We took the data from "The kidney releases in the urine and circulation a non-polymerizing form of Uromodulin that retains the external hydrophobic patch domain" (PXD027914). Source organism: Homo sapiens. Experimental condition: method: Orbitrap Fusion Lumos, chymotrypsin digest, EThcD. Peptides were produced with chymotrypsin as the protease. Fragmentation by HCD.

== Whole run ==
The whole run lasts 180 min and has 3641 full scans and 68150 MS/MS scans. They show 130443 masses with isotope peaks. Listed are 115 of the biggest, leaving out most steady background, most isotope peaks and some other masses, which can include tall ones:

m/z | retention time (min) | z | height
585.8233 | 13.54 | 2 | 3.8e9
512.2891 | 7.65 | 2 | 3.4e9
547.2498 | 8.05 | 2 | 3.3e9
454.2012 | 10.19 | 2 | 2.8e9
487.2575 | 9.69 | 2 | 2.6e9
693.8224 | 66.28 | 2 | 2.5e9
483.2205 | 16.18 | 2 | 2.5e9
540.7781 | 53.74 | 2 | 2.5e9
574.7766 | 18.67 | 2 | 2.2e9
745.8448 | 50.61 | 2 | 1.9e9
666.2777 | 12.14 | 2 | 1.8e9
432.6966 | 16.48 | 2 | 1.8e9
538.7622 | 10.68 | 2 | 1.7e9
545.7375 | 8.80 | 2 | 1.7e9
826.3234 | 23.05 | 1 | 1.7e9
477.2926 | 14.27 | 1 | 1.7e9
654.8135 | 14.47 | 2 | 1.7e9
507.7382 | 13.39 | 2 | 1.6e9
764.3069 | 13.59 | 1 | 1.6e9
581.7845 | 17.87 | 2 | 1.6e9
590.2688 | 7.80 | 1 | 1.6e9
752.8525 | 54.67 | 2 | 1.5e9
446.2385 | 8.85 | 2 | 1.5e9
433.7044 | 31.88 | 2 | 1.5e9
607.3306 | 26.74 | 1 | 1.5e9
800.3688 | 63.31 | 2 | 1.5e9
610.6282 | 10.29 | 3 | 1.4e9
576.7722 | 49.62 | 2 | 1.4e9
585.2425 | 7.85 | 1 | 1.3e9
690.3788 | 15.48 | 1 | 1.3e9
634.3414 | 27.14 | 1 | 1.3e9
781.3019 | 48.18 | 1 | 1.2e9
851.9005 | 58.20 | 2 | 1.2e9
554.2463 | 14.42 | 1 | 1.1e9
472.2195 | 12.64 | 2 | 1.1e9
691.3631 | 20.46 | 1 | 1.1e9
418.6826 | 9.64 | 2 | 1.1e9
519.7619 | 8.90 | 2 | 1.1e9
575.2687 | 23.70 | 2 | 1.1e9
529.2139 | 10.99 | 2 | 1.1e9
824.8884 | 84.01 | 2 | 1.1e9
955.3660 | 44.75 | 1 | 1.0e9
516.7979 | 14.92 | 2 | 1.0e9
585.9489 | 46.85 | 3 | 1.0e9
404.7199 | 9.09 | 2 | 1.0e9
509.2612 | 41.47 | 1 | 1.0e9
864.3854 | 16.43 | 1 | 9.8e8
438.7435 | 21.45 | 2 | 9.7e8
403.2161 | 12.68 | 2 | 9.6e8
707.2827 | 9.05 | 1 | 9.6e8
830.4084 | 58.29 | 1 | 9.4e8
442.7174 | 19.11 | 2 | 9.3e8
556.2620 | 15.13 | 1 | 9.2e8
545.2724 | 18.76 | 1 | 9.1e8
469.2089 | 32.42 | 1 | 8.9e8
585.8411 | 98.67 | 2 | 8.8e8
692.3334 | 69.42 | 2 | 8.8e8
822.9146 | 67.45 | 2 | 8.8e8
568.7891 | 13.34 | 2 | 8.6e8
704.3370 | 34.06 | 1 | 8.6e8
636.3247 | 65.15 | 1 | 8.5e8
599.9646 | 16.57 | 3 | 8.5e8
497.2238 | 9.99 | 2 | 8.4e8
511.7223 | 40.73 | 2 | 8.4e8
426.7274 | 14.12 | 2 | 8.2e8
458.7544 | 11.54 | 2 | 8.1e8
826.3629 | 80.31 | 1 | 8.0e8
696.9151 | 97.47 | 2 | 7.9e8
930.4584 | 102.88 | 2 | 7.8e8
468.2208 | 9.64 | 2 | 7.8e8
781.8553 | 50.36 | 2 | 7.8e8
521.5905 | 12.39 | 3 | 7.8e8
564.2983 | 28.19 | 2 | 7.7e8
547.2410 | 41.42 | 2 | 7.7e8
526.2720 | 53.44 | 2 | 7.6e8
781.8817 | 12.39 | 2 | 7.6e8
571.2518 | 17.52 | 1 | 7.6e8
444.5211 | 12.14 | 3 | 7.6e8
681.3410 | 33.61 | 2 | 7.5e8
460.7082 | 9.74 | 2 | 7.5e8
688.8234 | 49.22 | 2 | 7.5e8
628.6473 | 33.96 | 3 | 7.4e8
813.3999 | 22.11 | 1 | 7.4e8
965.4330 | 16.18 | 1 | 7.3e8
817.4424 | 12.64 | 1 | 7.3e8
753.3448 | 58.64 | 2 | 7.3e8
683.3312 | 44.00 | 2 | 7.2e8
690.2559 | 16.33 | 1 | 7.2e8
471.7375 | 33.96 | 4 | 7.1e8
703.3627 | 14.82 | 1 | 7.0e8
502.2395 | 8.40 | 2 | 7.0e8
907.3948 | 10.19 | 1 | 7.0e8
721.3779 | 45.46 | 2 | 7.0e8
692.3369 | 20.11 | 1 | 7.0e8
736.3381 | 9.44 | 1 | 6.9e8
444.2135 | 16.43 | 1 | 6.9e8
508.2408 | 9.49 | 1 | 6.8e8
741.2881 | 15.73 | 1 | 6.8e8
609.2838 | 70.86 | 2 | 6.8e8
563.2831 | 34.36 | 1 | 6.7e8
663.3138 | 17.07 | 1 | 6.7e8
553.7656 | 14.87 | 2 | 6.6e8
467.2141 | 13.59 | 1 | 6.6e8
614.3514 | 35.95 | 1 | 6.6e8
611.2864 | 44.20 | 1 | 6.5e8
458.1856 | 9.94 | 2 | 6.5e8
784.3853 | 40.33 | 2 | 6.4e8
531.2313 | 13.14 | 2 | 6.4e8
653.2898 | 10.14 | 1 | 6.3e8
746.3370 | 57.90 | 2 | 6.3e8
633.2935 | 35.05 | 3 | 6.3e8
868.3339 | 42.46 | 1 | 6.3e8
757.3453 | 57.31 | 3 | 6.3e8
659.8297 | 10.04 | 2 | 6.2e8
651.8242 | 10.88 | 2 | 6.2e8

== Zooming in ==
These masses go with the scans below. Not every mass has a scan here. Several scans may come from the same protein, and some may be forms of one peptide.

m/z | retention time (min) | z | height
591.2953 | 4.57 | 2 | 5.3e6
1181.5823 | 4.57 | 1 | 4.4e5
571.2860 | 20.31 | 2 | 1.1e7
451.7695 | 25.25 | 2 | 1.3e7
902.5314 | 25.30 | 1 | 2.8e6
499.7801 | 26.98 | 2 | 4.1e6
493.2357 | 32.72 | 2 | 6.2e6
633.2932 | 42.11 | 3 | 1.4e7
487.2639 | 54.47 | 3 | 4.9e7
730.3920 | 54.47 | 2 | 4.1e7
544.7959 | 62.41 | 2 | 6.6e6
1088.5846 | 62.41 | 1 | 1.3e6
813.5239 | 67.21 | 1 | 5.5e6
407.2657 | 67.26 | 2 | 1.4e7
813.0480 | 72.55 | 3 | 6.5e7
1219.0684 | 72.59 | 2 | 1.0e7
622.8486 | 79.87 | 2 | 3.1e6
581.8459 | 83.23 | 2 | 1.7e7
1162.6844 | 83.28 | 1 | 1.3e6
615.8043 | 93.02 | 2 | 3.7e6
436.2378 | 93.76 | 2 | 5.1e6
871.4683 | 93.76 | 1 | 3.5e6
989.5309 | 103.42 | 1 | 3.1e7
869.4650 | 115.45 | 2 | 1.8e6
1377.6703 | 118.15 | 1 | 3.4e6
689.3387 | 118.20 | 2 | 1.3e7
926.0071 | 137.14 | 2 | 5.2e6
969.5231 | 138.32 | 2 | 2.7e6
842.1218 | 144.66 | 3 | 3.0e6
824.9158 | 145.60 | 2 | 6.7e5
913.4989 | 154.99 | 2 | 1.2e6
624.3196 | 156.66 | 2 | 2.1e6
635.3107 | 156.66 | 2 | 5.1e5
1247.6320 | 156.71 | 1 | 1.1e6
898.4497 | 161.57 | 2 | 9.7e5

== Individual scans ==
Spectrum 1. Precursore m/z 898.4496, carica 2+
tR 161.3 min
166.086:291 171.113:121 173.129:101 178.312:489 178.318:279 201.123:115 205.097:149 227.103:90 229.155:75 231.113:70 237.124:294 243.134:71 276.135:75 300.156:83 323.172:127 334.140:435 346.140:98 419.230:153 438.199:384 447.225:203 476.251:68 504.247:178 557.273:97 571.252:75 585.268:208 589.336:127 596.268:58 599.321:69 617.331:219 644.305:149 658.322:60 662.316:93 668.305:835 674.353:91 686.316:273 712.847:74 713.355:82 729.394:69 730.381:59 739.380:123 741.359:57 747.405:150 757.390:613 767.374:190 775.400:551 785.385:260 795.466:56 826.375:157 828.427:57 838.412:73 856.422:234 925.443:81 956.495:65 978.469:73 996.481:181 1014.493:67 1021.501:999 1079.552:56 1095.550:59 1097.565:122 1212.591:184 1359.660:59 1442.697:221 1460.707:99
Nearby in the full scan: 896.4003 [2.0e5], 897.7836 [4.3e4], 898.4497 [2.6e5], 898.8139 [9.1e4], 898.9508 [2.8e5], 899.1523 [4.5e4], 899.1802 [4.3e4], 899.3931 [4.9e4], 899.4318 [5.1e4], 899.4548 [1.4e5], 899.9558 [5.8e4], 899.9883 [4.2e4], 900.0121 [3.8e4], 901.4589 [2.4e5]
Interpretation: FGEIGLGTPPQN[Deamidated]FTVAF - 98%
Protein: Napsin-A (NAPSA, O96009)
Fragment matches:
| m/z | ion |
|---|---|
| 1021.501 | y9 |
| 757.390 | b8-H2O |
| 775.400 | b8 |
| 334.140 | b3 |
| 438.199 | internal PPQN[Deamidated] |
| 237.124 | y2 |
| 166.086 | y1 |
| 686.316 | internal PPQN[Deamidated]FT |
| 1442.697 | b14-H2O |
| 617.331 | b6 |
| 585.268 | internal PPQN[Deamidated]F |
| 447.225 | b4 |
| 1212.591 | b12 |
| 504.247 | b5 |
| 419.230 | y4-H2O |
| 747.405 | a8 |
| 205.097 | b2 |
| 323.172 | internal PPQ |
| 589.336 | a6 |
| 1097.565 | b11 |
| 171.113 | internal IG |
| 201.123 | internal TV |
| 173.129 | internal TV-CO |
| 1460.707 | b14 |
| 674.353 | b7 |
| 300.156 | internal GEI |
| 243.134 | internal EI |
| 599.321 | b6-H2O |
| 476.251 | a5 |
| 1359.660 | b13 |
| 1079.552 | b11-H2O |

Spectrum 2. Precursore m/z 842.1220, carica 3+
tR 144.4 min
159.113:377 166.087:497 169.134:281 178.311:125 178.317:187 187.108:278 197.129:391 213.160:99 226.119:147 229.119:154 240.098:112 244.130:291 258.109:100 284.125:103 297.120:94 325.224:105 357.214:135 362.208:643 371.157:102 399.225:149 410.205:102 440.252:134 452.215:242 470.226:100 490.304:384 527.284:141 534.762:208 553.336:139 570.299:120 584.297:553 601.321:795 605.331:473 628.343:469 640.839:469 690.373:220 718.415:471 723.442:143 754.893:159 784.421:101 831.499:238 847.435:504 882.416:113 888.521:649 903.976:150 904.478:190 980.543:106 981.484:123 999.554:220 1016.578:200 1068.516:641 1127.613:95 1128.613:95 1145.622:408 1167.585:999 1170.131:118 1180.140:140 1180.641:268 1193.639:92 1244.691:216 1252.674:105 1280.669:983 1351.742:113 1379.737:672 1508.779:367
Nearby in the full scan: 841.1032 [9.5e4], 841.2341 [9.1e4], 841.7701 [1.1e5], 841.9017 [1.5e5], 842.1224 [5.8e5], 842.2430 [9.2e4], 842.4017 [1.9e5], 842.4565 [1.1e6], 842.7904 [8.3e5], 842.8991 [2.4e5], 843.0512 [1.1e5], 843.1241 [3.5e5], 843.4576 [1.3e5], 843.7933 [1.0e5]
Interpretation: SVEGVRPPMDVLVEQGLLDKPVF - 98%
Protein: Napsin-A (NAPSA, O96009)
Fragment matches:
| m/z | ion |
|---|---|
| 1167.585 | b11 |
| 1280.669 | b12 |
| 1379.737 | b13 |
| 888.521 | y8 |
| 362.208 | y3 |
| 1068.516 | b10 |
| 584.297 | b11++ |
| 847.435 | b16++ |
| 166.087 | y1 |
| 605.331 | y5 |
| 718.415 | y6 |
| 628.343 | b6 |
| 640.839 | b12++ |
| 1145.622 | y10 |
| 197.129 | internal PV |
| 490.304 | y4 |
| 159.113 | a2 |
| 1508.779 | b14 |
| 244.130 | internal DK |
| 169.134 | internal PV-CO |
| 187.108 | b2 |
| 1180.641 | b22++ 13C |
| 831.499 | y7 |
| 690.373 | b13++ |
| 999.554 | y9-NH3 |
| 1244.691 | y11 |
| 534.762 | b10++ |
| 1016.578 | y9 |
| 904.478 | b17++ 13C |
| 754.893 | b14++ |
| 229.119 | internal VE |
| 903.976 | b17++ |
| 399.225 | internal GLLD |
| 1180.140 | b22++ |
| 357.214 | internal LDK |
| 440.252 | internal DKPV |
| 1351.742 | a13 |
| 240.098 | internal EQ-H2O |
| 1252.674 | a12 |
| 325.224 | internal KPV |
| 258.109 | internal EQ |
| 213.160 | internal VL |
| 1128.613 | y10-H2O 13C |
| 1127.613 | y10-H2O |

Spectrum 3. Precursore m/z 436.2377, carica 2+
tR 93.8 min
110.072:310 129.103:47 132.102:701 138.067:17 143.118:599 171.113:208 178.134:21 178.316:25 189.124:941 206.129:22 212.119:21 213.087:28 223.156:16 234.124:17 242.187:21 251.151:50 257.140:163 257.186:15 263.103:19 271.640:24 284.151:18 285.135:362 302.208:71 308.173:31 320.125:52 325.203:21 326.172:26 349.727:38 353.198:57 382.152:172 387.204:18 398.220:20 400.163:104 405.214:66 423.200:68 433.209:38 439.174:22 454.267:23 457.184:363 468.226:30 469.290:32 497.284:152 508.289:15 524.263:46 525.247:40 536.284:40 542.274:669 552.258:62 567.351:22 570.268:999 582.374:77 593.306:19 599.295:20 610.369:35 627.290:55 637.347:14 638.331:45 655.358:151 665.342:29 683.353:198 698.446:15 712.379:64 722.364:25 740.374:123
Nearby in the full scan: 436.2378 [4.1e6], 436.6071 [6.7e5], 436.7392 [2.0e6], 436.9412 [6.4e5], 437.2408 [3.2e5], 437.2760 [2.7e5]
Interpretation: HFDGILGL - 99%
Protein: Napsin-A (NAPSA, O96009)
Fragment matches:
| m/z | ion |
|---|---|
| 570.268 | b5 |
| 189.124 | y2 |
| 132.102 | y1 |
| 542.274 | a5 |
| 457.184 | b4 |
| 285.135 | b2 |
| 110.072 | imm. H |
| 171.113 | y2-H2O |
| 683.353 | b6 |
| 382.152 | b3-H2O |
| 257.140 | a2 |
| 655.358 | a6 |
| 740.374 | b7 |
| 400.163 | b3 |
| 302.208 | y3 |
| 712.379 | a7 |
| 552.258 | b5-H2O |
| 320.125 | internal FDG |
| 433.209 | internal FDGI |
| 665.342 | b6-H2O |
| 722.364 | b7-H2O |
| 439.174 | b4-H2O |
| 263.103 | internal FD |

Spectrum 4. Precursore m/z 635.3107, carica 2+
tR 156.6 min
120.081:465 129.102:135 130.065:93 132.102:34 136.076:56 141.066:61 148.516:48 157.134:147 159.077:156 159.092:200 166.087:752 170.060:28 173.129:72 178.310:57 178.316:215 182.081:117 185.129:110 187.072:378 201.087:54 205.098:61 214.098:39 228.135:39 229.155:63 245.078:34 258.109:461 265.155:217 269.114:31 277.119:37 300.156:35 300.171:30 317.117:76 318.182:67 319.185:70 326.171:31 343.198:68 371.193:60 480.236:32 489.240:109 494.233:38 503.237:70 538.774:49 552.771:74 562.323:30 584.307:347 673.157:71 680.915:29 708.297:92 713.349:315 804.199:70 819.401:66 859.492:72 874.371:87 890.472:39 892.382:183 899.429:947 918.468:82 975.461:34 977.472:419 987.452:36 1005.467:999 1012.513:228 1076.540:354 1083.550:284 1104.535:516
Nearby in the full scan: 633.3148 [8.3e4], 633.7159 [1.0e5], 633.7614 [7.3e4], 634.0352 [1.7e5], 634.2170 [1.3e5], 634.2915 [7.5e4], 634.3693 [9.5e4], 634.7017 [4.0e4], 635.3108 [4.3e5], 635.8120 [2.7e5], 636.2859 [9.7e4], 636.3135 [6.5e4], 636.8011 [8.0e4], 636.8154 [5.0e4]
Interpretation: GEALWEPSLVF and a sodium ion in place of a proton (+21.982 Da), position not fixed by the fragments - 90%
Protein: Napsin-A (NAPSA, O96009)
Fragment matches:
| m/z | ion |
|---|---|
| 1005.467 | b9 |
| 899.429 | y7 |
| 166.087 | y1 |
| 1104.535 | b10 |
| 120.081 | imm. F |
| 258.109 | b3 |
| 977.472 | a9 |
| 187.072 | b2 |
| 1076.540 | a10 |
| 713.349 | y6 |
| 1083.550 | y9 |
| 1012.513 | y8 |
| 265.155 | y2 |
| 159.092 | imm. W |
| 892.382 | b8 |
| 159.077 | a2 |
| 157.134 | internal AL-CO |
| 185.129 | internal AL |
| 708.297 | b6 |
| 874.371 | b8-H2O |
| 343.198 | a4 |
| 371.193 | b4 |
| 201.087 | internal EA |
| 987.452 | b9-H2O |
| 562.323 | y5 |
| 300.171 | internal LW |

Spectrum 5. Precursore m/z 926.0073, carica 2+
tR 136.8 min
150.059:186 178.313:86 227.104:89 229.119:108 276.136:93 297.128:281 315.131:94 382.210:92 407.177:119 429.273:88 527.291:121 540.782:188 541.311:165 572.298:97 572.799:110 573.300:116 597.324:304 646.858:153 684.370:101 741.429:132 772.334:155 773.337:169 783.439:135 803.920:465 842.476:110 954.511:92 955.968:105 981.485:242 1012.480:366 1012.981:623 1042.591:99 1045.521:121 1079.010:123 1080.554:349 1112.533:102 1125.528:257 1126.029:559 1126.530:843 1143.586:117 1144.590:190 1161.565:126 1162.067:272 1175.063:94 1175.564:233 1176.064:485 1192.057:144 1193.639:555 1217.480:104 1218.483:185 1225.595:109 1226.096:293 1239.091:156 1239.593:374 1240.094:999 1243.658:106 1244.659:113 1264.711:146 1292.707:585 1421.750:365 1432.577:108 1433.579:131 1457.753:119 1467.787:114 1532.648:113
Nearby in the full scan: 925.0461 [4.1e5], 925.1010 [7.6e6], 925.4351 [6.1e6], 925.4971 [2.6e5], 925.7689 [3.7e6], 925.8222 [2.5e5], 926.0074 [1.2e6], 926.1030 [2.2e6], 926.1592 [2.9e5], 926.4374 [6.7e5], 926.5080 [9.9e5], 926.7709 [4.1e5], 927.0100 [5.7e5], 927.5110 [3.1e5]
Interpretation: VEGVRPPMDVLVEQGLL - 99%
Protein: Napsin-A (NAPSA, O96009)
Fragment matches:
| m/z | ion |
|---|---|
| 1292.707 | b12 |
| 1193.639 | b11 |
| 803.920 | b15++ |
| 1421.750 | b13 |
| 1080.554 | b10 |
| 597.324 | b11++ |
| 981.485 | b9 |
| 540.782 | b10++ |
| 541.311 | b5 |
| 646.858 | b12++ |
| 1264.711 | a12 |
| 783.439 | y14++ |
| 229.119 | b2 |
| 315.131 | internal EQG |

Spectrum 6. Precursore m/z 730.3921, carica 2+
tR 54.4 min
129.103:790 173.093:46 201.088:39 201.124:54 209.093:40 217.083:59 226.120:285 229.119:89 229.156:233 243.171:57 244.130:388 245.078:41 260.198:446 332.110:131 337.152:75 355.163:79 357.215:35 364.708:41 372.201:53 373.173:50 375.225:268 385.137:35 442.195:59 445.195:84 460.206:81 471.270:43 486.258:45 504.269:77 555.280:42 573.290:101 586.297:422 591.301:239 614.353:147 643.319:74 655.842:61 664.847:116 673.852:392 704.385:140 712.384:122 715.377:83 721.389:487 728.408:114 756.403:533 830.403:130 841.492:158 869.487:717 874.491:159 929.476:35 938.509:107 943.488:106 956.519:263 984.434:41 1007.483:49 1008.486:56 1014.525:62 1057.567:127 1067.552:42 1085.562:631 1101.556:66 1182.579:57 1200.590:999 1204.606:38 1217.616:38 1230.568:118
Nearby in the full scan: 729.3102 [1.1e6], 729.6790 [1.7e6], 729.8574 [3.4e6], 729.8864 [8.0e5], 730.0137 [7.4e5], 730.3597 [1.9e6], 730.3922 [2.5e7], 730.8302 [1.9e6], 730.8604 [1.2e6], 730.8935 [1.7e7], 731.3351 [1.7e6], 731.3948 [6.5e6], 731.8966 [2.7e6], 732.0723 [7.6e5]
Interpretation: GTGRVDGILSEDKL - 99%
Protein: Napsin-A (NAPSA, O96009)
Fragment matches:
| m/z | ion |
|---|---|
| 1200.590 | b12 |
| 869.487 | b9 |
| 1085.562 | b11 |
| 756.403 | b8 |
| 721.389 | p-H2O++ |
| 260.198 | y2 |
| 586.297 | b6 |
| 244.130 | internal DK |
| 375.225 | y3 |
| 956.519 | b10 |
| 591.301 | y5 |
| 874.491 | y8 |
| 841.492 | a9 |
| 704.385 | y6 |
| 332.110 | internal SED |
| 1057.567 | a11 |
| 664.847 | b13++ |
| 728.408 | a8 |
| 938.509 | b10-H2O |
| 573.290 | y5-H2O |
| 445.195 | internal LSED |
| 460.206 | internal SEDK |
| 355.163 | internal EDK-H2O |
| 504.269 | y4 |
| 643.319 | b7 |
| 655.842 | b13-H2O++ |
| 217.083 | internal SE |
| 1182.579 | b12-H2O |
| 243.171 | y2-NH3 |
| 201.124 | internal LS |
| 372.201 | b4 |
| 373.173 | internal EDK |
| 486.258 | y4-H2O |
| 471.270 | b5 |
| 1067.552 | b11-H2O |
| 245.078 | internal ED |
| 357.215 | y3-H2O |

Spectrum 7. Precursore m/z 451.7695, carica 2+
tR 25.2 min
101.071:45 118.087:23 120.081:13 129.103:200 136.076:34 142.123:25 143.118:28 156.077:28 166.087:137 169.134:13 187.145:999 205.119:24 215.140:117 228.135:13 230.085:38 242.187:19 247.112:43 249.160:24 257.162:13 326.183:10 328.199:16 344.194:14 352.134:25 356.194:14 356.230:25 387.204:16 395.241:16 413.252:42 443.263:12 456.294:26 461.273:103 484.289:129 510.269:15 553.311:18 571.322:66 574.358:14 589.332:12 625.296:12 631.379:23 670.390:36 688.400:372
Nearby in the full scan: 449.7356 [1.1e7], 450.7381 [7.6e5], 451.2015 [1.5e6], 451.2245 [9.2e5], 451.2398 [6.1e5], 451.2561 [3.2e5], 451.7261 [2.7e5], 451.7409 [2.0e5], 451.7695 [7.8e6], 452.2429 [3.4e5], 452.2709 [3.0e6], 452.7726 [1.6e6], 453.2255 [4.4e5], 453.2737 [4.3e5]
Interpretation: TIGGIKGASV - 99%
Protein: Napsin-A (NAPSA, O96009)
Fragment matches:
| m/z | ion |
|---|---|
| 187.145 | a2 |
| 688.400 | y8 |
| 215.140 | b2 |
| 461.273 | y5 |
| 670.390 | y8-H2O |
| 356.230 | internal GGIK |
| 205.119 | y2 |
| 118.087 | y1 |
| 631.379 | y7 |
| 242.187 | internal IK |
| 344.194 | internal KGAS |
| 574.358 | y6 |
| 228.135 | internal IGG |
| 257.162 | internal KGA |

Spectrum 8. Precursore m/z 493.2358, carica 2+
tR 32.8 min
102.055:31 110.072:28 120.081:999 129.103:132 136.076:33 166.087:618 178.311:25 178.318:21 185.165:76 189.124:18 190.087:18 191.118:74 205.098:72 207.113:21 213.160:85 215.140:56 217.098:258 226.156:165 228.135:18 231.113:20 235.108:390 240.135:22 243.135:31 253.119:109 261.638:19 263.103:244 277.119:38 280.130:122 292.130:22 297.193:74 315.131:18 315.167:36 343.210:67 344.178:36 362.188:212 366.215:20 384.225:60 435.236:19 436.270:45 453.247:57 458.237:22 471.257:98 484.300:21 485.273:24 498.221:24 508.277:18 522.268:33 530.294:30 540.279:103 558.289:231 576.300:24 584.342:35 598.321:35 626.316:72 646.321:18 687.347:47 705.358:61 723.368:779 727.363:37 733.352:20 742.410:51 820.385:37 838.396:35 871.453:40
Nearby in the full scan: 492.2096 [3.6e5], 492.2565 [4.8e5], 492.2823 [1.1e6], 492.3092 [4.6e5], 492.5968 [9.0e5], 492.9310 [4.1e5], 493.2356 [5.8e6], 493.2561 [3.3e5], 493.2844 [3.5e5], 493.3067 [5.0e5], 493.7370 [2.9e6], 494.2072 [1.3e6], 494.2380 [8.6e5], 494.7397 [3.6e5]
Interpretation: FDPKASSSF - 99%
Protein: Napsin-A (NAPSA, O96009)
Fragment matches:
| m/z | ion |
|---|---|
| 120.081 | imm. F |
| 723.368 | y7 |
| 166.087 | y1 |
| 235.108 | a2 |
| 263.103 | b2 |
| 558.289 | internal PKASSS |
| 362.188 | y7++ |
| 226.156 | internal PK |
| 253.119 | y2 |
| 471.257 | internal PKASS |
| 297.193 | internal PKA |
| 626.316 | y6 |
| 705.358 | y7-H2O |
| 384.225 | internal PKAS |
| 820.385 | b8 |
| 838.396 | y8 |
| 498.221 | y5 |
| 733.352 | b7 |
| 646.321 | b6 |

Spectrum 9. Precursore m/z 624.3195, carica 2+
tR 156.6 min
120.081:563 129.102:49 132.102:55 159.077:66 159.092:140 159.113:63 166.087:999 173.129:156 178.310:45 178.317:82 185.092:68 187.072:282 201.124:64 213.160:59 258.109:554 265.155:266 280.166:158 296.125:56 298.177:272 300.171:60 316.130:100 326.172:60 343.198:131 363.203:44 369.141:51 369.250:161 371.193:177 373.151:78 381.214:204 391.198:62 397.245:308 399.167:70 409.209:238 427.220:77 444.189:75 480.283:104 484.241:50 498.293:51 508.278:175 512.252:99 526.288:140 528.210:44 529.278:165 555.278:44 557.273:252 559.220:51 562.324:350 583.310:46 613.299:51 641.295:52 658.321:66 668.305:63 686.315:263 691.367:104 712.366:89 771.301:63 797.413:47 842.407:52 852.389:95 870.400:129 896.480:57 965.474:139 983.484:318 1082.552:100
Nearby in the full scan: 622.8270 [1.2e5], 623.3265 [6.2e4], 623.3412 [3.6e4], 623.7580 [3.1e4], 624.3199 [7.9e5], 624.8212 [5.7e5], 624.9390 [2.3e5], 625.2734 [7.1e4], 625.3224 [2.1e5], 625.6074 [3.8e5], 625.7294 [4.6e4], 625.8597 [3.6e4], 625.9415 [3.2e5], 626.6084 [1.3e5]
Relative to scan 4, this peptide measures about 21.98 Da lighter. Shared peaks include scan 4's b2, b3, b4, y1, y2 and y5. Shifted by that mass: that scan's b6 to 686.315, b8 to 870.400, b9 to 983.484, b10 to 1082.552, y6 to 691.367.
Interpretation: GEALWEPSLVF - 99%
Protein: Napsin-A (NAPSA, O96009)
Fragment matches:
| m/z | ion |
|---|---|
| 166.087 | y1 |
| 120.081 | imm. F |
| 258.109 | b3 |
| 562.324 | y5 |
| 983.484 | b9 |
| 397.245 | internal PSLV |
| 187.072 | b2 |
| 298.177 | internal PSL |
| 265.155 | y2 |
| 686.315 | b6 |
| 557.273 | b5 |
| 371.193 | b4 |
| 529.278 | a5 |
| 280.166 | internal PSL-H2O |
| 173.129 | internal SL-CO |
| 159.092 | imm. W |
| 965.474 | b9-H2O |
| 343.198 | a4 |
| 870.400 | b8 |
| 691.367 | y6 |
| 1082.552 | b10 |
| 316.130 | internal WE |
| 852.389 | b8-H2O |
| 427.220 | internal EPSL |
| 185.092 | internal PS |
| 159.077 | a2 |
| 658.321 | a6 |
| 201.124 | internal SL |
| 668.305 | b6-H2O |
| 300.171 | internal LW |
| 213.160 | internal LV |
| 842.407 | a8 |

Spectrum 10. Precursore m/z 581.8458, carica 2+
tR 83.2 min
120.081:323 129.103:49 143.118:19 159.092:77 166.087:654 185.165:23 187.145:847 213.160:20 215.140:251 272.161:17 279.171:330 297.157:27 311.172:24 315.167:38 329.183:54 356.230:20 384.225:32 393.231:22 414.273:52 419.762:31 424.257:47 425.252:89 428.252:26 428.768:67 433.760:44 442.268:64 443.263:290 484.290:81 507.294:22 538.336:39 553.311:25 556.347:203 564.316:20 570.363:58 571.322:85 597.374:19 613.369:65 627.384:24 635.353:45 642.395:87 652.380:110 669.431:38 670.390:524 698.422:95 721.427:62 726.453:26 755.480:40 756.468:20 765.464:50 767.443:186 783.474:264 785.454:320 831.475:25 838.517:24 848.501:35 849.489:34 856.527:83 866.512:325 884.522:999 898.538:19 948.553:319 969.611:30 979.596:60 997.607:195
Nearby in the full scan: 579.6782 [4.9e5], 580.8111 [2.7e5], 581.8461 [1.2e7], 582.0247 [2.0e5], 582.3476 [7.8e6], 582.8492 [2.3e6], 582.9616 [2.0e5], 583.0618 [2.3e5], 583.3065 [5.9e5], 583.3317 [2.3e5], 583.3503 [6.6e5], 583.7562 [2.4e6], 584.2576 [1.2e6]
Against scan 7, the neutral mass is about 260.15 Da heavier. Shared peaks include that scan's b2. Shifted by that mass: that scan's y5 to 721.427 (y7 here), y8 to 948.553 (y10 here).
Interpretation: TIGGIKGASVIF - 99%
Protein: Napsin-A (NAPSA, O96009)
Fragment matches:
| m/z | ion |
|---|---|
| 884.522 | b10 |
| 187.145 | a2 |
| 166.087 | y1 |
| 279.171 | y2 |
| 866.512 | b10-H2O |
| 120.081 | imm. F |
| 785.454 | b9 |
| 948.553 | y10 |
| 215.140 | b2 |
| 997.607 | b11 |
| 767.443 | b9-H2O |
| 698.422 | b8 |
| 856.527 | a10 |
| 442.268 | b5 |
| 721.427 | y7 |
| 979.596 | b11-H2O |
| 570.363 | b6 |
| 329.183 | b4 |
| 414.273 | a5 |
| 424.257 | b5-H2O |
| 433.760 | b10-H2O++ |
| 315.167 | internal GASV |
| 384.225 | b9-H2O++ |
| 969.611 | a11 |
| 627.384 | b7 |
| 311.172 | b4-H2O |
| 185.165 | internal VI-CO |
| 393.231 | b9++ |
| 213.160 | internal VI |
| 356.230 | internal GGIK |
| 272.161 | b3 |

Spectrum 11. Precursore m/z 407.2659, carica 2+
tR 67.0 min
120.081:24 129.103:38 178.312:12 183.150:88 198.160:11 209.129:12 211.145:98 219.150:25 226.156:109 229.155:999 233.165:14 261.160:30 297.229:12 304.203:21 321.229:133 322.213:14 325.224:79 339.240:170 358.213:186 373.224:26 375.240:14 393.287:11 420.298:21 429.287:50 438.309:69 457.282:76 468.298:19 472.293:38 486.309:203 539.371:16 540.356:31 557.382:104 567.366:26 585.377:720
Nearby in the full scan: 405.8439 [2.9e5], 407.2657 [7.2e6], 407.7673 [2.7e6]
Interpretation: KPIFVPL - 98%
Protein: Napsin-A (NAPSA, O96009)
Fragment matches:
| m/z | ion |
|---|---|
| 229.155 | y2 |
| 585.377 | b5 |
| 486.309 | b4 |
| 358.213 | internal PIF |
| 339.240 | b3 |
| 321.229 | b3-H2O |
| 226.156 | b2 |
| 557.382 | a5 |
| 211.145 | y2-H2O |
| 457.282 | y4-H2O |
| 261.160 | internal IF |
| 567.366 | b5-H2O |
| 120.081 | imm. F |
| 468.298 | b4-H2O |
| 322.213 | b3-NH3 |
| 233.165 | internal IF-CO |
| 209.129 | b2-NH3 |
| 198.160 | a2 |

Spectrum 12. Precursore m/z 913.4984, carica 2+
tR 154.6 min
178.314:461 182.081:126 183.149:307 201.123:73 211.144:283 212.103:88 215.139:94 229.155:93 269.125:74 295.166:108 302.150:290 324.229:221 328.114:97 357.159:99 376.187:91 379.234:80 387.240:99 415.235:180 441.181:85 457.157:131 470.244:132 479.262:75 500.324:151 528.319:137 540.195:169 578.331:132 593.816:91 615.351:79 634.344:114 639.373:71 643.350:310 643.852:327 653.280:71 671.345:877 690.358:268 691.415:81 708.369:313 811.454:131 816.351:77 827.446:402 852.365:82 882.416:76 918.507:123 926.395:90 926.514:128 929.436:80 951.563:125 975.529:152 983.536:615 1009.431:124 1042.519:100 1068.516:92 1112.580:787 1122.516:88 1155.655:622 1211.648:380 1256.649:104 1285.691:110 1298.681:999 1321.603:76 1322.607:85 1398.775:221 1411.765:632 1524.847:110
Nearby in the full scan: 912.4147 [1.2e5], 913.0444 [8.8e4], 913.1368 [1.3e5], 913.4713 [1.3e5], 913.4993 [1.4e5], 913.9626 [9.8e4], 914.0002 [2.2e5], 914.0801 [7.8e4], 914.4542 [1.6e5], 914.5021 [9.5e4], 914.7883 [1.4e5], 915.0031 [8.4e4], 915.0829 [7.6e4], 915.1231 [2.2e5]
Interpretation: GFPILSVEGVRPPMDVL - 99%
Protein: Napsin-A (NAPSA, O96009)
Fragment matches:
| m/z | ion |
|---|---|
| 1298.681 | y12 |
| 671.345 | y6 |
| 1112.580 | y10 |
| 1411.765 | y13 |
| 1155.655 | b11 |
| 983.536 | y9 |
| 827.446 | y7 |
| 1211.648 | y11 |
| 183.149 | internal PI-CO |
| 302.150 | b3 |
| 211.144 | internal PI |
| 324.229 | internal PIL |
| 415.235 | b4 |
| 500.324 | a5 |
| 528.319 | b5 |
| 578.331 | b11++ |
| 811.454 | y15++ |
| 926.514 | y8 |
| 1524.847 | y14 |
| 387.240 | a4 |
| 441.181 | internal PPMD |
| 615.351 | b6 |
| 201.123 | internal LS |
| 639.373 | internal PILSVE |

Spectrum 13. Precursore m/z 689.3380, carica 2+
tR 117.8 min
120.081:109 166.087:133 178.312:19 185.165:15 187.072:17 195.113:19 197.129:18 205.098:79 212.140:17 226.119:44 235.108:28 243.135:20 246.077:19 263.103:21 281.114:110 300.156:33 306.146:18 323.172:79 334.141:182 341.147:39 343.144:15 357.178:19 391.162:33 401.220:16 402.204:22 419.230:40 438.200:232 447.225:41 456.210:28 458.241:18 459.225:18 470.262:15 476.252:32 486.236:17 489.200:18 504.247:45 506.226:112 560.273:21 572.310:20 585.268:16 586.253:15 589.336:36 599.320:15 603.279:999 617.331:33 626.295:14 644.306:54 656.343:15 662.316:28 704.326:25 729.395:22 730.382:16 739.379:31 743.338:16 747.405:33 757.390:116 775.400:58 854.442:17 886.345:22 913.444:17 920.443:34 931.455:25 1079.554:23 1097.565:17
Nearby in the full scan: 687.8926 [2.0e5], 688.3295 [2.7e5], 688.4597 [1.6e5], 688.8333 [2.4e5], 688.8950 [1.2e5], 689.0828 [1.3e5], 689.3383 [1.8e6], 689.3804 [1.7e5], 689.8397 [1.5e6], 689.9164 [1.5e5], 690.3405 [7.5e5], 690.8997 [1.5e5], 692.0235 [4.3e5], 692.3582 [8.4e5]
Against scan 1, this peptide measures about 418.22 Da lighter. Recurring here: that scan's b2, b3, b4, b5, b6, b8, b11 and y1. Moved by the same mass: scan 1's y9 to 603.279 (y5 here).
Interpretation: FGEIGLGTPPQN[Deamidated]F - 99%
Protein: Napsin-A (NAPSA, O96009)
Fragment matches:
| m/z | ion |
|---|---|
| 603.279 | y5 |
| 438.200 | internal PPQN[Deamidated] |
| 334.141 | b3 |
| 166.087 | y1 |
| 757.390 | b8-H2O |
| 506.226 | y4 |
| 281.114 | y2 |
| 120.081 | imm. F |
| 205.098 | b2 |
| 323.172 | internal PPQ |
| 775.400 | b8 |
| 504.247 | b5 |
| 226.119 | internal PQ |
| 447.225 | b4 |
| 419.230 | a4 |
| 341.147 | internal PQN[Deamidated] |
| 589.336 | a6 |
| 391.162 | y3-H2O |
| 747.405 | a8 |
| 617.331 | b6 |
| 300.156 | internal GEI |
| 476.252 | a5 |
| 931.455 | y9 |
| 704.326 | y6 |
| 1079.554 | b11-H2O |
| 263.103 | y2-H2O |
| 243.135 | internal EI |
| 195.113 | internal PP |
| 357.178 | internal GEIG |
| 489.200 | y4-NH3 |
| 306.146 | a3 |
| 854.442 | b9-H2O |
| 486.236 | b5-H2O |
| 913.444 | y9-H2O |
| 1097.565 | b11 |
| 187.072 | internal GE |
| 743.338 | y7-H2O |
| 586.253 | y5-NH3 |
| 599.320 | b6-H2O |
| 656.343 | b7-H2O |

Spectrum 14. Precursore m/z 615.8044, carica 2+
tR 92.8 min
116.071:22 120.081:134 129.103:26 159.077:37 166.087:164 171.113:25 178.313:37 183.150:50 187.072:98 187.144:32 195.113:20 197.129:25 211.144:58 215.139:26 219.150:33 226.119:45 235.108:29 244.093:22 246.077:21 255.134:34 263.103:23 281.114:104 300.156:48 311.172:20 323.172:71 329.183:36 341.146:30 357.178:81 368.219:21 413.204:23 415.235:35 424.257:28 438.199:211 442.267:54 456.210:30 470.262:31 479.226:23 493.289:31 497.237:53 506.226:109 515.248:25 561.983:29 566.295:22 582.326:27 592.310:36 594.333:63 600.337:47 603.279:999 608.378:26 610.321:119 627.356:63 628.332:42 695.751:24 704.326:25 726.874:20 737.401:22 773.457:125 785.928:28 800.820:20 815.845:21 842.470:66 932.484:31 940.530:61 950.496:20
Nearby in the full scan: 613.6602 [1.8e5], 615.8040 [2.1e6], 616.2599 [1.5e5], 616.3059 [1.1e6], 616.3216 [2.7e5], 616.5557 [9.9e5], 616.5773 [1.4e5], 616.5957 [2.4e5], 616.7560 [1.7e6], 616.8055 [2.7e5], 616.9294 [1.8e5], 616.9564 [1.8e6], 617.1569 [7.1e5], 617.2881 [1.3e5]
Compared with scan 13, the neutral mass is about 147.07 Da lighter. Recurring here: that scan's y1, y2, y4, y5 and y6. Moved by the same mass: that scan's b3 to 187.072 (b2 here), b4 to 300.156 (b3 here), b5 to 357.178 (b4 here), b6 to 470.262 (b5 here), b8 to 628.332 (b7 here).
Interpretation: GEIGLGTPPQN[Deamidated]F - 99%
Protein: Napsin-A (NAPSA, O96009)
Fragment matches:
| m/z | ion |
|---|---|
| 603.279 | y5 |
| 438.199 | internal PPQN[Deamidated] |
| 166.087 | y1 |
| 120.081 | imm. F |
| 610.321 | b7-H2O |
| 506.226 | y4 |
| 281.114 | y2 |
| 187.072 | b2 |
| 357.178 | b4 |
| 323.172 | internal PPQ |
| 442.267 | a5 |
| 300.156 | b3 |
| 600.337 | a7 |
| 226.119 | internal PQ |
| 628.332 | b7 |
| 159.077 | a2 |
| 329.183 | a4 |
| 932.484 | b10-H2O |
| 470.262 | b5 |
| 341.146 | internal PQN[Deamidated] |
| 704.326 | y6 |
| 171.113 | internal IG |
| 263.103 | y2-H2O |
| 244.093 | internal QN[Deamidated] |
| 950.496 | b10 |
| 195.113 | internal PP |

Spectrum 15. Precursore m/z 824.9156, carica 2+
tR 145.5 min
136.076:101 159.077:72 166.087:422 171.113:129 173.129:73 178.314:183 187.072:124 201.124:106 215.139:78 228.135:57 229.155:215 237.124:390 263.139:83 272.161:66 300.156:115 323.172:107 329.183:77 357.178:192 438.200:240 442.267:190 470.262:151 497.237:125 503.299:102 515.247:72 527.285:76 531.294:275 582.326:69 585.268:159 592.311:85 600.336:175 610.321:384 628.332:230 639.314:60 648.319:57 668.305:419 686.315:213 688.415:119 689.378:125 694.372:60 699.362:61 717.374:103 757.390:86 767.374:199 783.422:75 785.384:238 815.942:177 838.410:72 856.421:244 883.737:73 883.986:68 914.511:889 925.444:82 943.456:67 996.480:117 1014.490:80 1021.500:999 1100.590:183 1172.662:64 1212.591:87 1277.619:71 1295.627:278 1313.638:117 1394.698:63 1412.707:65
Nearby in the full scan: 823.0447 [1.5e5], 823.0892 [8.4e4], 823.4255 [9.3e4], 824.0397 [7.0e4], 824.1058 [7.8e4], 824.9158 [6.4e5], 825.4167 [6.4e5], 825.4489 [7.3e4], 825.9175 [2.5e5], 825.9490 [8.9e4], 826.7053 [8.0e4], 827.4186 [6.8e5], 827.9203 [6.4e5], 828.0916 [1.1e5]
Against scan 1, this peptide measures about 147.07 Da lighter. The peaks in common include that scan's y1, y2 and y9. Moved by the same mass: that scan's b3 to 187.072 (b2 here), b4 to 300.156 (b3 here), b5 to 357.178 (b4 here), b6 to 470.262 (b5 here), b7 to 527.285 (b6 here).
Interpretation: GEIGLGTPPQN[Deamidated]FTVAF - 90% or GEIGLGTPPQ[Deamidated]NFTVAF - 5%
The site of the modification is ambiguous.
Protein: Napsin-A (NAPSA, O96009)
Fragment matches, assuming the first:
| m/z | ion |
|---|---|
| 1021.500 | y9 |
| 166.087 | y1 |
| 237.124 | y2 |
| 610.321 | b7-H2O |
| 1295.627 | b13-H2O |
| 438.200 | internal PPQN[Deamidated] |
| 628.332 | b7 |
| 686.315 | internal PPQN[Deamidated]FT |
| 357.178 | b4 |
| 442.267 | a5 |
| 600.336 | a7 |
| 585.268 | internal PPQN[Deamidated]F |
| 470.262 | b5 |
| 187.072 | b2 |
| 1313.638 | b13 |
| 300.156 | b3 |
| 323.172 | internal PPQ |
| 1212.591 | b12 |
| 329.183 | a4 |
| 527.285 | b6 |
| 159.077 | a2 |
| 272.161 | a3 |
| 1412.707 | b14 |
| 1394.698 | b14-H2O |
| 228.135 | internal GLG |

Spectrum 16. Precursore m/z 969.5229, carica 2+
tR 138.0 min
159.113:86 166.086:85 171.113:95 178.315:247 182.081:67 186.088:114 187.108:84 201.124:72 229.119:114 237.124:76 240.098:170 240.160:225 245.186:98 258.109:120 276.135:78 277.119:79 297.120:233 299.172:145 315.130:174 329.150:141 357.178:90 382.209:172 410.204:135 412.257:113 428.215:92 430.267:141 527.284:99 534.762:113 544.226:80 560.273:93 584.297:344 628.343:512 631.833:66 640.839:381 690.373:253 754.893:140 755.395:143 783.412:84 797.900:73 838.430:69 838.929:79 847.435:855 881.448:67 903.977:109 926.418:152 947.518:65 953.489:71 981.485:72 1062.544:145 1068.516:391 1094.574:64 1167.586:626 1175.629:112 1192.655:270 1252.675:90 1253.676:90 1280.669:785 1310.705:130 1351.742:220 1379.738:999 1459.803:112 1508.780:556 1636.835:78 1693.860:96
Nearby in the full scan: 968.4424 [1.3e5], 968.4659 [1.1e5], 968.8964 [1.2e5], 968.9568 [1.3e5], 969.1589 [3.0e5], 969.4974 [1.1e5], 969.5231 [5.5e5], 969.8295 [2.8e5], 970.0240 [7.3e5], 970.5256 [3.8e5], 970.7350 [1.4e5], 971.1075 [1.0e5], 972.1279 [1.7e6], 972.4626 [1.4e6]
Relative to scan 5, the neutral mass is about 87.03 Da heavier. Shifted by that mass, divided by the ion's charge: scan 5's b5 to 628.343 (b6 here), b9 to 1068.516 (b10 here), b10 to 1167.586 (b11 here), b10++ to 584.297 (b11++ here), b11 to 1280.669 (b12 here).
Interpretation: SVEGVRPPMDVLVEQGLL - 99%
Protein: Napsin-A (NAPSA, O96009)
Fragment matches:
| m/z | ion |
|---|---|
| 1379.738 | b13 |
| 847.435 | b16++ |
| 1280.669 | b12 |
| 1167.586 | b11 |
| 1508.780 | b14 |
| 628.343 | b6 |
| 1068.516 | b10 |
| 640.839 | b12++ |
| 584.297 | b11++ |
| 690.373 | b13++ |
| 297.120 | internal EQG-H2O |
| 1351.742 | a13 |
| 315.130 | internal EQG |
| 240.098 | internal EQ-H2O |
| 299.172 | internal QGL |
| 755.395 | b14++ 13C |
| 430.267 | y4 |
| 754.893 | b14++ |
| 1310.705 | y12 |
| 258.109 | internal EQ |
| 229.119 | internal VE |
| 186.088 | internal QG |
| 412.257 | y4-H2O |
| 534.762 | b10++ |
| 903.977 | b17++ |
| 245.186 | y2 |
| 1693.860 | b16 |
| 171.113 | internal GL |
| 428.215 | internal EQGL |
| 1253.676 | a12 13C |
| 357.178 | internal VEQ |
| 1252.675 | a12 |
| 159.113 | a2 |
| 187.108 | b2 |
| 838.929 | b16-H2O++ 13C |
| 1636.835 | b15 |
| 201.124 | internal VE-CO |
| 953.489 | b9 |
| 838.430 | b16-H2O++ |
| 631.833 | b12-H2O++ |

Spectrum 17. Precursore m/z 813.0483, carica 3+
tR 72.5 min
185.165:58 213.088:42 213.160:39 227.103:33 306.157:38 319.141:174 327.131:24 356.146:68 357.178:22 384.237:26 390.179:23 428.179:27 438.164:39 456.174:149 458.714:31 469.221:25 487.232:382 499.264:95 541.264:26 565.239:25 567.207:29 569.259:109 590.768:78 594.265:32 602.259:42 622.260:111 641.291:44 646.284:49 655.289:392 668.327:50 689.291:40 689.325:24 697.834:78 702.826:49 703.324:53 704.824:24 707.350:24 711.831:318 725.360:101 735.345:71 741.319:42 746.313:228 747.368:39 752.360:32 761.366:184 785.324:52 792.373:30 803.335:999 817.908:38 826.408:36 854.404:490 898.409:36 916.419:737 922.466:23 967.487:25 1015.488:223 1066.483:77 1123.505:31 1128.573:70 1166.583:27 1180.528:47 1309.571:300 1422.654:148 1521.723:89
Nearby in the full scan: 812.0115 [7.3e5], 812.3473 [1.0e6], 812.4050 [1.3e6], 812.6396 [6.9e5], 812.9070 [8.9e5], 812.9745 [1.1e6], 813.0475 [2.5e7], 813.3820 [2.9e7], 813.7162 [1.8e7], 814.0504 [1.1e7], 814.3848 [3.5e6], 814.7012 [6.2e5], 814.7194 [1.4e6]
Interpretation: LNRDPEEPDGGELVLGGSDPAHY - 99%
Protein: Napsin-A (NAPSA, O96009)
Fragment matches:
| m/z | ion |
|---|---|
| 803.335 | y8 |
| 916.419 | y9 |
| 854.404 | b7 |
| 655.289 | b12++ |
| 487.232 | y4 |
| 711.831 | b13++ |
| 1309.571 | b12 |
| 746.313 | y7 |
| 1015.488 | y10 |
| 761.366 | b14++ |
| 319.141 | y2 |
| 456.174 | internal PDGGE |
| 1422.654 | b13 |
| 569.259 | internal PDGGEL |
| 725.360 | b6 |
| 499.264 | b4 |
| 1521.723 | b14 |
| 590.768 | b11++ |
| 1066.483 | b9 |
| 1128.573 | y11 |
| 356.146 | internal PEE |
| 185.165 | internal LV-CO |
| 703.324 | b13-NH3++ |
| 785.324 | y8-H2O |
| 646.284 | b12-H2O++ |
| 702.826 | b13-H2O++ |
| 1180.528 | b11 |
| 213.088 | internal DP |
| 602.259 | y5 |
| 689.291 | y6 |
| 213.160 | internal LV |
| 817.908 | b15++ |
| 306.157 | internal PAH |
| 826.408 | a7 |
| 898.409 | y9-H2O |
| 227.103 | internal PE |
| 752.360 | b14-H2O++ |
| 1123.505 | b10 |
| 458.714 | y9++ |
| 792.373 | y16++ |
| 384.237 | b3 |
| 469.221 | y4-H2O |
| 327.131 | internal PDGG |
| 707.350 | b6-H2O |
| 390.179 | y3 |
| 357.178 | internal GGEL |

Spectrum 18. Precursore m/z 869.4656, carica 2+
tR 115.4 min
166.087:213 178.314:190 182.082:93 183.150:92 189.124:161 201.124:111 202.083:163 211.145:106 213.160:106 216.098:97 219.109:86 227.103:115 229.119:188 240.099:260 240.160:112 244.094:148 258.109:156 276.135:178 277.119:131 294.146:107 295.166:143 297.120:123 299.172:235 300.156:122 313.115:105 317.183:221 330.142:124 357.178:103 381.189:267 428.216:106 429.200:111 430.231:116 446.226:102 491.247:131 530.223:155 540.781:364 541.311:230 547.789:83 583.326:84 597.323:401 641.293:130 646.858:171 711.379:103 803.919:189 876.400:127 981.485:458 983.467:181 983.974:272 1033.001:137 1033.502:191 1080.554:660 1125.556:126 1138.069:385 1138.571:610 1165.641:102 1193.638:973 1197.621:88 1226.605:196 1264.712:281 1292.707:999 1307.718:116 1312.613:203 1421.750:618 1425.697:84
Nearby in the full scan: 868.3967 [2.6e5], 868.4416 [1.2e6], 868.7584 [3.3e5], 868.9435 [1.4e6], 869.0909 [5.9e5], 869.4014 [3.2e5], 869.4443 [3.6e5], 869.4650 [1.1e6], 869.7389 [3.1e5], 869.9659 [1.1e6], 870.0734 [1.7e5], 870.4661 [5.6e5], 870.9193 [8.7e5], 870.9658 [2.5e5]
Against scan 5, this peptide measures about 113.08 Da lighter. Recurring here: scan 5's b10, b10++, b11, b11++, b12, b12++, b13 and b15++.
Interpretation: VEGVRPPMDVLVEQGL - 99%
Protein: Napsin-A (NAPSA, O96009)
Fragment matches:
| m/z | ion |
|---|---|
| 1292.707 | b12 |
| 1193.638 | b11 |
| 1080.554 | b10 |
| 1421.750 | b13 |
| 981.485 | b9 |
| 597.323 | b11++ |
| 540.781 | b10++ |
| 1264.712 | a12 |
| 240.099 | internal EQ-H2O |
| 299.172 | y3-H2O |
| 541.311 | b5 |
| 317.183 | y3 |
| 803.919 | b15++ |
| 229.119 | b2 |
| 646.858 | b12++ |
| 189.124 | y2 |
| 258.109 | internal EQ |
| 491.247 | b9++ |
| 300.156 | y3-NH3 |
| 429.200 | y4-NH3 |
| 201.124 | a2 |
| 428.216 | y4-H2O |
| 213.160 | internal VL |
| 357.178 | internal VEQ |
| 711.379 | b13++ |
| 1165.641 | a11 |
| 446.226 | y4 |
| 1197.621 | y11 |

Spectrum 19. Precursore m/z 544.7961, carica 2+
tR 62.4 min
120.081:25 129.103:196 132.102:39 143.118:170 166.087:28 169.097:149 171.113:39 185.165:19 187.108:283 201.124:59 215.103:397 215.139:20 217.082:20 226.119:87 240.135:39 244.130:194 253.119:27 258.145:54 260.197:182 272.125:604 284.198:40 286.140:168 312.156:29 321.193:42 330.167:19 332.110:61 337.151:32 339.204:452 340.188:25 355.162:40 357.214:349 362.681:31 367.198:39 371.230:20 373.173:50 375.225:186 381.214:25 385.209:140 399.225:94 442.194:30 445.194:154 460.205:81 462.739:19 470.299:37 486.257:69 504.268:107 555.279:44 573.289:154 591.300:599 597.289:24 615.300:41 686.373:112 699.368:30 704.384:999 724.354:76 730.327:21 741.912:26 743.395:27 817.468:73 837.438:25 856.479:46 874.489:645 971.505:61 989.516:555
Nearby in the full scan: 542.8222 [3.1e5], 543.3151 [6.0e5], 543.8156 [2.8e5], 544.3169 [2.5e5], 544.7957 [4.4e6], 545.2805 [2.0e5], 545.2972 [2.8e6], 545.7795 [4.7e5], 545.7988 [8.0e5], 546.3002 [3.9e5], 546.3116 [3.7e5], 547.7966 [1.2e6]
Against scan 6, this peptide measures about 371.19 Da lighter. The peaks in common include that scan's y2, y3, y4, y5, y6 and y8. Shifted by that mass: scan 6's b6 to 215.103 (b2 here), b7 to 272.125 (b3 here), b8 to 385.209 (b4 here).
Interpretation: VDGILSEDKL - 99%
Protein: Napsin-A (NAPSA, O96009)
Fragment matches:
| m/z | ion |
|---|---|
| 704.384 | y6 |
| 874.489 | y8 |
| 272.125 | b3 |
| 591.300 | y5 |
| 989.516 | y9 |
| 215.103 | b2 |
| 357.214 | y3-H2O |
| 187.108 | a2 |
| 244.130 | a3 |
| 375.225 | y3 |
| 260.197 | y2 |
| 143.118 | internal GI-CO |
| 286.140 | internal DGI |
| 573.289 | y5-H2O |
| 445.194 | internal LSED |
| 385.209 | b4 |
| 686.373 | y6-H2O |
| 504.268 | y4 |
| 399.225 | internal DGIL |
| 460.205 | internal SEDK |
| 817.468 | y7 |
| 486.257 | y4-H2O |
| 971.505 | y9-H2O |
| 332.110 | internal SED |
| 201.124 | internal LS |
| 373.173 | internal EDK |
| 856.479 | y8-H2O |
| 284.198 | internal GIL |
| 355.162 | internal EDK-H2O |
| 171.113 | internal GI |
| 367.198 | b4-H2O |
| 132.102 | y1 |
| 312.156 | internal LSE-H2O |
| 217.082 | internal SE |
| 371.230 | internal GILS |
| 330.167 | internal LSE |

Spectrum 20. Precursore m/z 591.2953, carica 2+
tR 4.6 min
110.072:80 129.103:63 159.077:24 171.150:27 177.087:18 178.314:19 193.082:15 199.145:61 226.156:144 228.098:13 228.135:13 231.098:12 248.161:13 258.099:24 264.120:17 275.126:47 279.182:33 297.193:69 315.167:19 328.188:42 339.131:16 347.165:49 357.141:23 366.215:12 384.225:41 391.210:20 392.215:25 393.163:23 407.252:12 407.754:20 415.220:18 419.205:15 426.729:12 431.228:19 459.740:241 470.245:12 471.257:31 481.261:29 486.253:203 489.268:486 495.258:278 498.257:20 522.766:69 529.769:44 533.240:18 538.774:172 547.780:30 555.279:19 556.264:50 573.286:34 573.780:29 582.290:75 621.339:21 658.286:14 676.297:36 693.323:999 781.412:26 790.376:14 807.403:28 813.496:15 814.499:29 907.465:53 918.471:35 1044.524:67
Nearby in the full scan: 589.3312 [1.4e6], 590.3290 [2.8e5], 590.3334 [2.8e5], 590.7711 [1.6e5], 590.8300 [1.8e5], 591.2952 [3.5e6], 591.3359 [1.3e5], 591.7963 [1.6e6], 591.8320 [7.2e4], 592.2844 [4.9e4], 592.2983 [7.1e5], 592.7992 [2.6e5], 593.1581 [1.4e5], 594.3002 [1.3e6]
Interpretation: HHRFDPKASS - 99%
Protein: Napsin-A (NAPSA, O96009)
Fragment matches:
| m/z | ion |
|---|---|
| 693.323 | b5 |
| 489.268 | y5 |
| 495.258 | b8++ |
| 459.740 | b7++ |
| 486.253 | b8-H2O++ |
| 538.774 | b9++ |
| 226.156 | internal PK |
| 110.072 | imm. H |
| 582.290 | p-H2O++ |
| 522.766 | y9++ |
| 297.193 | internal PKA |
| 1044.524 | y9 |
| 907.465 | y8 |
| 556.264 | internal HRFD |
| 347.165 | b5++ |
| 275.126 | b2 |
| 529.769 | b9-H2O++ |
| 384.225 | internal PKAS |
| 676.297 | b5-NH3 |
| 918.471 | b7 |
| 471.257 | y5-H2O |
| 392.215 | y4 |
| 159.077 | internal AS |
| 431.228 | b3 |
| 264.120 | y3 |
| 419.205 | internal RFD |
| 193.082 | y2 |
| 790.376 | b6 |

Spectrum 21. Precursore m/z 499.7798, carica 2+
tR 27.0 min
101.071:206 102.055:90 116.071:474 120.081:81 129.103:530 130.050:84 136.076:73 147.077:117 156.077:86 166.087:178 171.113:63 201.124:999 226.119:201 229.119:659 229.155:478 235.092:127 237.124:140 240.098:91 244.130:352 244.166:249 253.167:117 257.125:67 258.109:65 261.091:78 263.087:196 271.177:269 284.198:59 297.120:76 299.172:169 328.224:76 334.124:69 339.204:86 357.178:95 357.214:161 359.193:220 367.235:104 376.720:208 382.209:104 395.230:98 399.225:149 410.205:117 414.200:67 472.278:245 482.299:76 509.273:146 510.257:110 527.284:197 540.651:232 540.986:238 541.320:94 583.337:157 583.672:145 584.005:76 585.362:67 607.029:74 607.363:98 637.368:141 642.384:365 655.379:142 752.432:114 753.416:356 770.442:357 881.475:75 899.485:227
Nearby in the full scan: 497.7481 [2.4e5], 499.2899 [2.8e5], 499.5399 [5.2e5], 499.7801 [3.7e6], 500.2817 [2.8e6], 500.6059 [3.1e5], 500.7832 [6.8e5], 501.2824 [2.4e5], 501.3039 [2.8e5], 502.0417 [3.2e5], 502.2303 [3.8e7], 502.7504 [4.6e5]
Interpretation: VEQGLLDKP - 99%
Protein: Napsin-A (NAPSA, O96009)
Fragment matches:
| m/z | ion |
|---|---|
| 201.124 | a2 |
| 229.119 | b2 |
| 116.071 | y1 |
| 642.384 | y6 |
| 770.442 | y7 |
| 753.416 | y7-NH3 |
| 244.130 | internal DK |
| 244.166 | y2 |
| 472.278 | y4 |
| 899.485 | y8 |
| 359.193 | y3 |
| 376.720 | y7-H2O++ |
| 101.071 | imm. Q |
| 527.284 | b5 |
| 299.172 | internal QGL |
| 357.214 | internal LDK |
| 399.225 | internal GLLD |
| 509.273 | b5-H2O |
| 752.432 | y7-H2O |
| 510.257 | b5-NH3 |
| 357.178 | b3 |
| 240.098 | internal EQ-H2O |
| 102.055 | imm. E |
| 881.475 | y8-H2O |
| 585.362 | y5 |
| 414.200 | b4 |
| 258.109 | internal EQ |
| 171.113 | internal GL |
| 284.198 | internal GLL |

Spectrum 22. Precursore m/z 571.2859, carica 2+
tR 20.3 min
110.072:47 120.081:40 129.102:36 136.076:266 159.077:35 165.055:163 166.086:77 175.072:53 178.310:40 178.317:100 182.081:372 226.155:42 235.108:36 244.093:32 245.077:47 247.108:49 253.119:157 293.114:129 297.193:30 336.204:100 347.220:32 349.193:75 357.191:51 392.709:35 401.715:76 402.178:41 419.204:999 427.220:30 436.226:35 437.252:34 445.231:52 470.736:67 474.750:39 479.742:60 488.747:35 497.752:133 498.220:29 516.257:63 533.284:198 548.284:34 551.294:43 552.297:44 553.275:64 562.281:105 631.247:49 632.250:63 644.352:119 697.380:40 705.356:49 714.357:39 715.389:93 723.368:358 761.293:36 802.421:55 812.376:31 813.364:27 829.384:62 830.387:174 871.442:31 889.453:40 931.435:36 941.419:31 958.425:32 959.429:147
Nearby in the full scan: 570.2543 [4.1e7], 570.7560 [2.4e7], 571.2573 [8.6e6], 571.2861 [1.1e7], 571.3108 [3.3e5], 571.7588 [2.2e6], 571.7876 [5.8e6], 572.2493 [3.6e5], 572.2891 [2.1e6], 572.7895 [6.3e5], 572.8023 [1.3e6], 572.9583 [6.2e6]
Compared with scan 8, the neutral mass is about 156.10 Da heavier. The peaks in common include that scan's y1, y2, y5 and y7. Moved by the same mass: that scan's b2 to 419.204 (b3 here), b6 to 802.421 (b7 here), b7 to 889.453 (b8 here).
Interpretation: RFDPKASSSF - 99%
Protein: Napsin-A (NAPSA, O96009)
Fragment matches:
| m/z | ion |
|---|---|
| 419.204 | b3 |
| 723.368 | y7 |
| 253.119 | y2 |
| 644.352 | b5 |
| 562.281 | p-H2O++ |
| 715.389 | b6 |
| 166.086 | y1 |
| 401.715 | b7++ |
| 349.193 | b6-H2O++ |
| 516.257 | b4 |
| 479.742 | b9-H2O++ |
| 802.421 | b7 |
| 175.072 | internal SS |
| 445.231 | b8++ |
| 705.356 | y7-H2O |
| 226.155 | internal PK |
| 402.178 | b3-NH3 |
| 120.081 | imm. F |
| 697.380 | b6-H2O |
| 889.453 | b8 |
| 235.108 | y2-H2O |
| 488.747 | b9++ |
| 392.709 | b7-H2O++ |
| 436.226 | b8-H2O++ |
| 159.077 | internal AS |
| 871.442 | b8-H2O |
| 297.193 | internal PKA |
| 498.220 | y5 |

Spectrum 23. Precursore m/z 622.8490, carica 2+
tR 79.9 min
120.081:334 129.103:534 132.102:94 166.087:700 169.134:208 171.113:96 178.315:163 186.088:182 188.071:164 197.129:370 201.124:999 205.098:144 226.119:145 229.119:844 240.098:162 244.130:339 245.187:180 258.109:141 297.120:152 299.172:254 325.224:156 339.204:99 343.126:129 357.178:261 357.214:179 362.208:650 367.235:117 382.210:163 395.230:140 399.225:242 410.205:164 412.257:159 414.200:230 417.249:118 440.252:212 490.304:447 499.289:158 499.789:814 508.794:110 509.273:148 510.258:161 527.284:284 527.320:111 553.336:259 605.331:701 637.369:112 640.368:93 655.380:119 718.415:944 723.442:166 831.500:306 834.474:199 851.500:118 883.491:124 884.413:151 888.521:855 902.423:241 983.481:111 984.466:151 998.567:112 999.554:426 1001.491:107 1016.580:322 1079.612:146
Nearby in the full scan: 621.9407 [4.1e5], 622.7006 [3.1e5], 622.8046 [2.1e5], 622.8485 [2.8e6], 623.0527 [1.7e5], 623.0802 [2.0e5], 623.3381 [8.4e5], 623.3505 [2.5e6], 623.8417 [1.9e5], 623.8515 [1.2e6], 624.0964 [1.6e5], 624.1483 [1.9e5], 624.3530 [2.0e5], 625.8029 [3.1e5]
Compared with scan 21, the neutral mass is about 246.14 Da heavier. Shared peaks include that scan's b2, b3, b4 and b5. Moved by the same mass: scan 21's y1 to 362.208 (y3 here), y2 to 490.304 (y4 here), y3 to 605.331 (y5 here), y4 to 718.415 (y6 here), y5 to 831.500 (y7 here).
Interpretation: VEQGLLDKPVF - 99%
Protein: Napsin-A (NAPSA, O96009)
Fragment matches:
| m/z | ion |
|---|---|
| 201.124 | a2 |
| 718.415 | y6 |
| 888.521 | y8 |
| 229.119 | b2 |
| 499.789 | y9-H2O++ |
| 605.331 | y5 |
| 166.087 | y1 |
| 362.208 | y3 |
| 490.304 | y4 |
| 999.554 | y9-NH3 |
| 197.129 | internal PV |
| 244.130 | internal DK |
| 120.081 | imm. F |
| 1016.580 | y9 |
| 831.500 | y7 |
| 527.284 | b5 |
| 357.178 | b3 |
| 299.172 | internal QGL |
| 399.225 | internal GLLD |
| 414.200 | b4 |
| 440.252 | internal DKPV |
| 169.134 | internal PV-CO |
| 186.088 | internal QG |
| 357.214 | internal LDK |
| 240.098 | internal EQ-H2O |
| 510.258 | b5-NH3 |
| 412.257 | internal QGLL |
| 499.289 | a5 |
| 325.224 | internal KPV |
| 509.273 | b5-H2O |
| 1079.612 | b10 |
| 258.109 | internal EQ |
| 883.491 | b8 |
| 998.567 | y9-H2O |
| 508.794 | y9++ |
| 171.113 | internal GL |
| 640.368 | b6 |

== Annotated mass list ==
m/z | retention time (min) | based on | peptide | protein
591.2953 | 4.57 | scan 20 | HHRFDPKASS | NAPSA
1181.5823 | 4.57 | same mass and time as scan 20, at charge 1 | HHRFDPKASS | NAPSA
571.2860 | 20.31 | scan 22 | RFDPKASSSF | NAPSA
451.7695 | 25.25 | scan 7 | TIGGIKGASV | NAPSA
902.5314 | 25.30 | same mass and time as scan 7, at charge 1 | TIGGIKGASV | NAPSA
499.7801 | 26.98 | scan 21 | VEQGLLDKP | NAPSA
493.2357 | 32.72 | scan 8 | FDPKASSSF | NAPSA
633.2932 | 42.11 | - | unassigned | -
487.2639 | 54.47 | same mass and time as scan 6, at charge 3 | GTGRVDGILSEDKL | NAPSA
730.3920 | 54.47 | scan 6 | GTGRVDGILSEDKL | NAPSA
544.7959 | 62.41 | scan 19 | VDGILSEDKL | NAPSA
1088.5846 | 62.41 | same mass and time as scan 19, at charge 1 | VDGILSEDKL | NAPSA
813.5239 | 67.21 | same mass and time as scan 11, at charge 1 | KPIFVPL | NAPSA
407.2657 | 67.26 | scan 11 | KPIFVPL | NAPSA
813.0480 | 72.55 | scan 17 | LNRDPEEPDGGELVLGGSDPAHY | NAPSA
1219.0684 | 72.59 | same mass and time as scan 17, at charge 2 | LNRDPEEPDGGELVLGGSDPAHY | NAPSA
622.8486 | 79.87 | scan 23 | VEQGLLDKPVF | NAPSA
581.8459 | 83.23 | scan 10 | TIGGIKGASVIF | NAPSA
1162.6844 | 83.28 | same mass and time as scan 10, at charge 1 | TIGGIKGASVIF | NAPSA
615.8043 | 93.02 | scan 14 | GEIGLGTPPQN[Deamidated]F | NAPSA
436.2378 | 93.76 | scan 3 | HFDGILGL | NAPSA
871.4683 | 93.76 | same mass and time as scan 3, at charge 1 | HFDGILGL | NAPSA
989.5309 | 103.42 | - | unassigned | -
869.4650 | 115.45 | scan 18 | VEGVRPPMDVLVEQGL | NAPSA
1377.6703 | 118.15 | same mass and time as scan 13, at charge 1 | FGEIGLGTPPQN[Deamidated]F | NAPSA
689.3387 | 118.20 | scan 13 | FGEIGLGTPPQN[Deamidated]F | NAPSA
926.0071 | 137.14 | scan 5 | VEGVRPPMDVLVEQGLL | NAPSA
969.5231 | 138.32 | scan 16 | SVEGVRPPMDVLVEQGLL | NAPSA
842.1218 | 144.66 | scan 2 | SVEGVRPPMDVLVEQGLLDKPVF | NAPSA
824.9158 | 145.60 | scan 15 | GEIGLGTPPQN[Deamidated]FTVAF (site uncertain) | NAPSA
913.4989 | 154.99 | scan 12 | GFPILSVEGVRPPMDVL | NAPSA
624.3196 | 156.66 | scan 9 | GEALWEPSLVF | NAPSA
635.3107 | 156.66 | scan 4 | GEALWEPSLVF plus a sodium ion in place of a proton (+21.982 Da), site not determined | NAPSA
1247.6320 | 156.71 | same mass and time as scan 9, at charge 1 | GEALWEPSLVF | NAPSA
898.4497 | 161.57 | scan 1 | FGEIGLGTPPQN[Deamidated]FTVAF | NAPSA

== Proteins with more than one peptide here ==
- Scans 1, 2, 3, 4, 5, 6, 7, 8, 9, 10, 11, 12, 13, 14, 15, 16, 17, 18, 19, 20, 21, 22 and 23: 22 peptides of Napsin-A (NAPSA, O96009). These scans cover residues 64-70, 79-95, 119-130, 142-178, 182-217 and 221-243 of its 420 residues.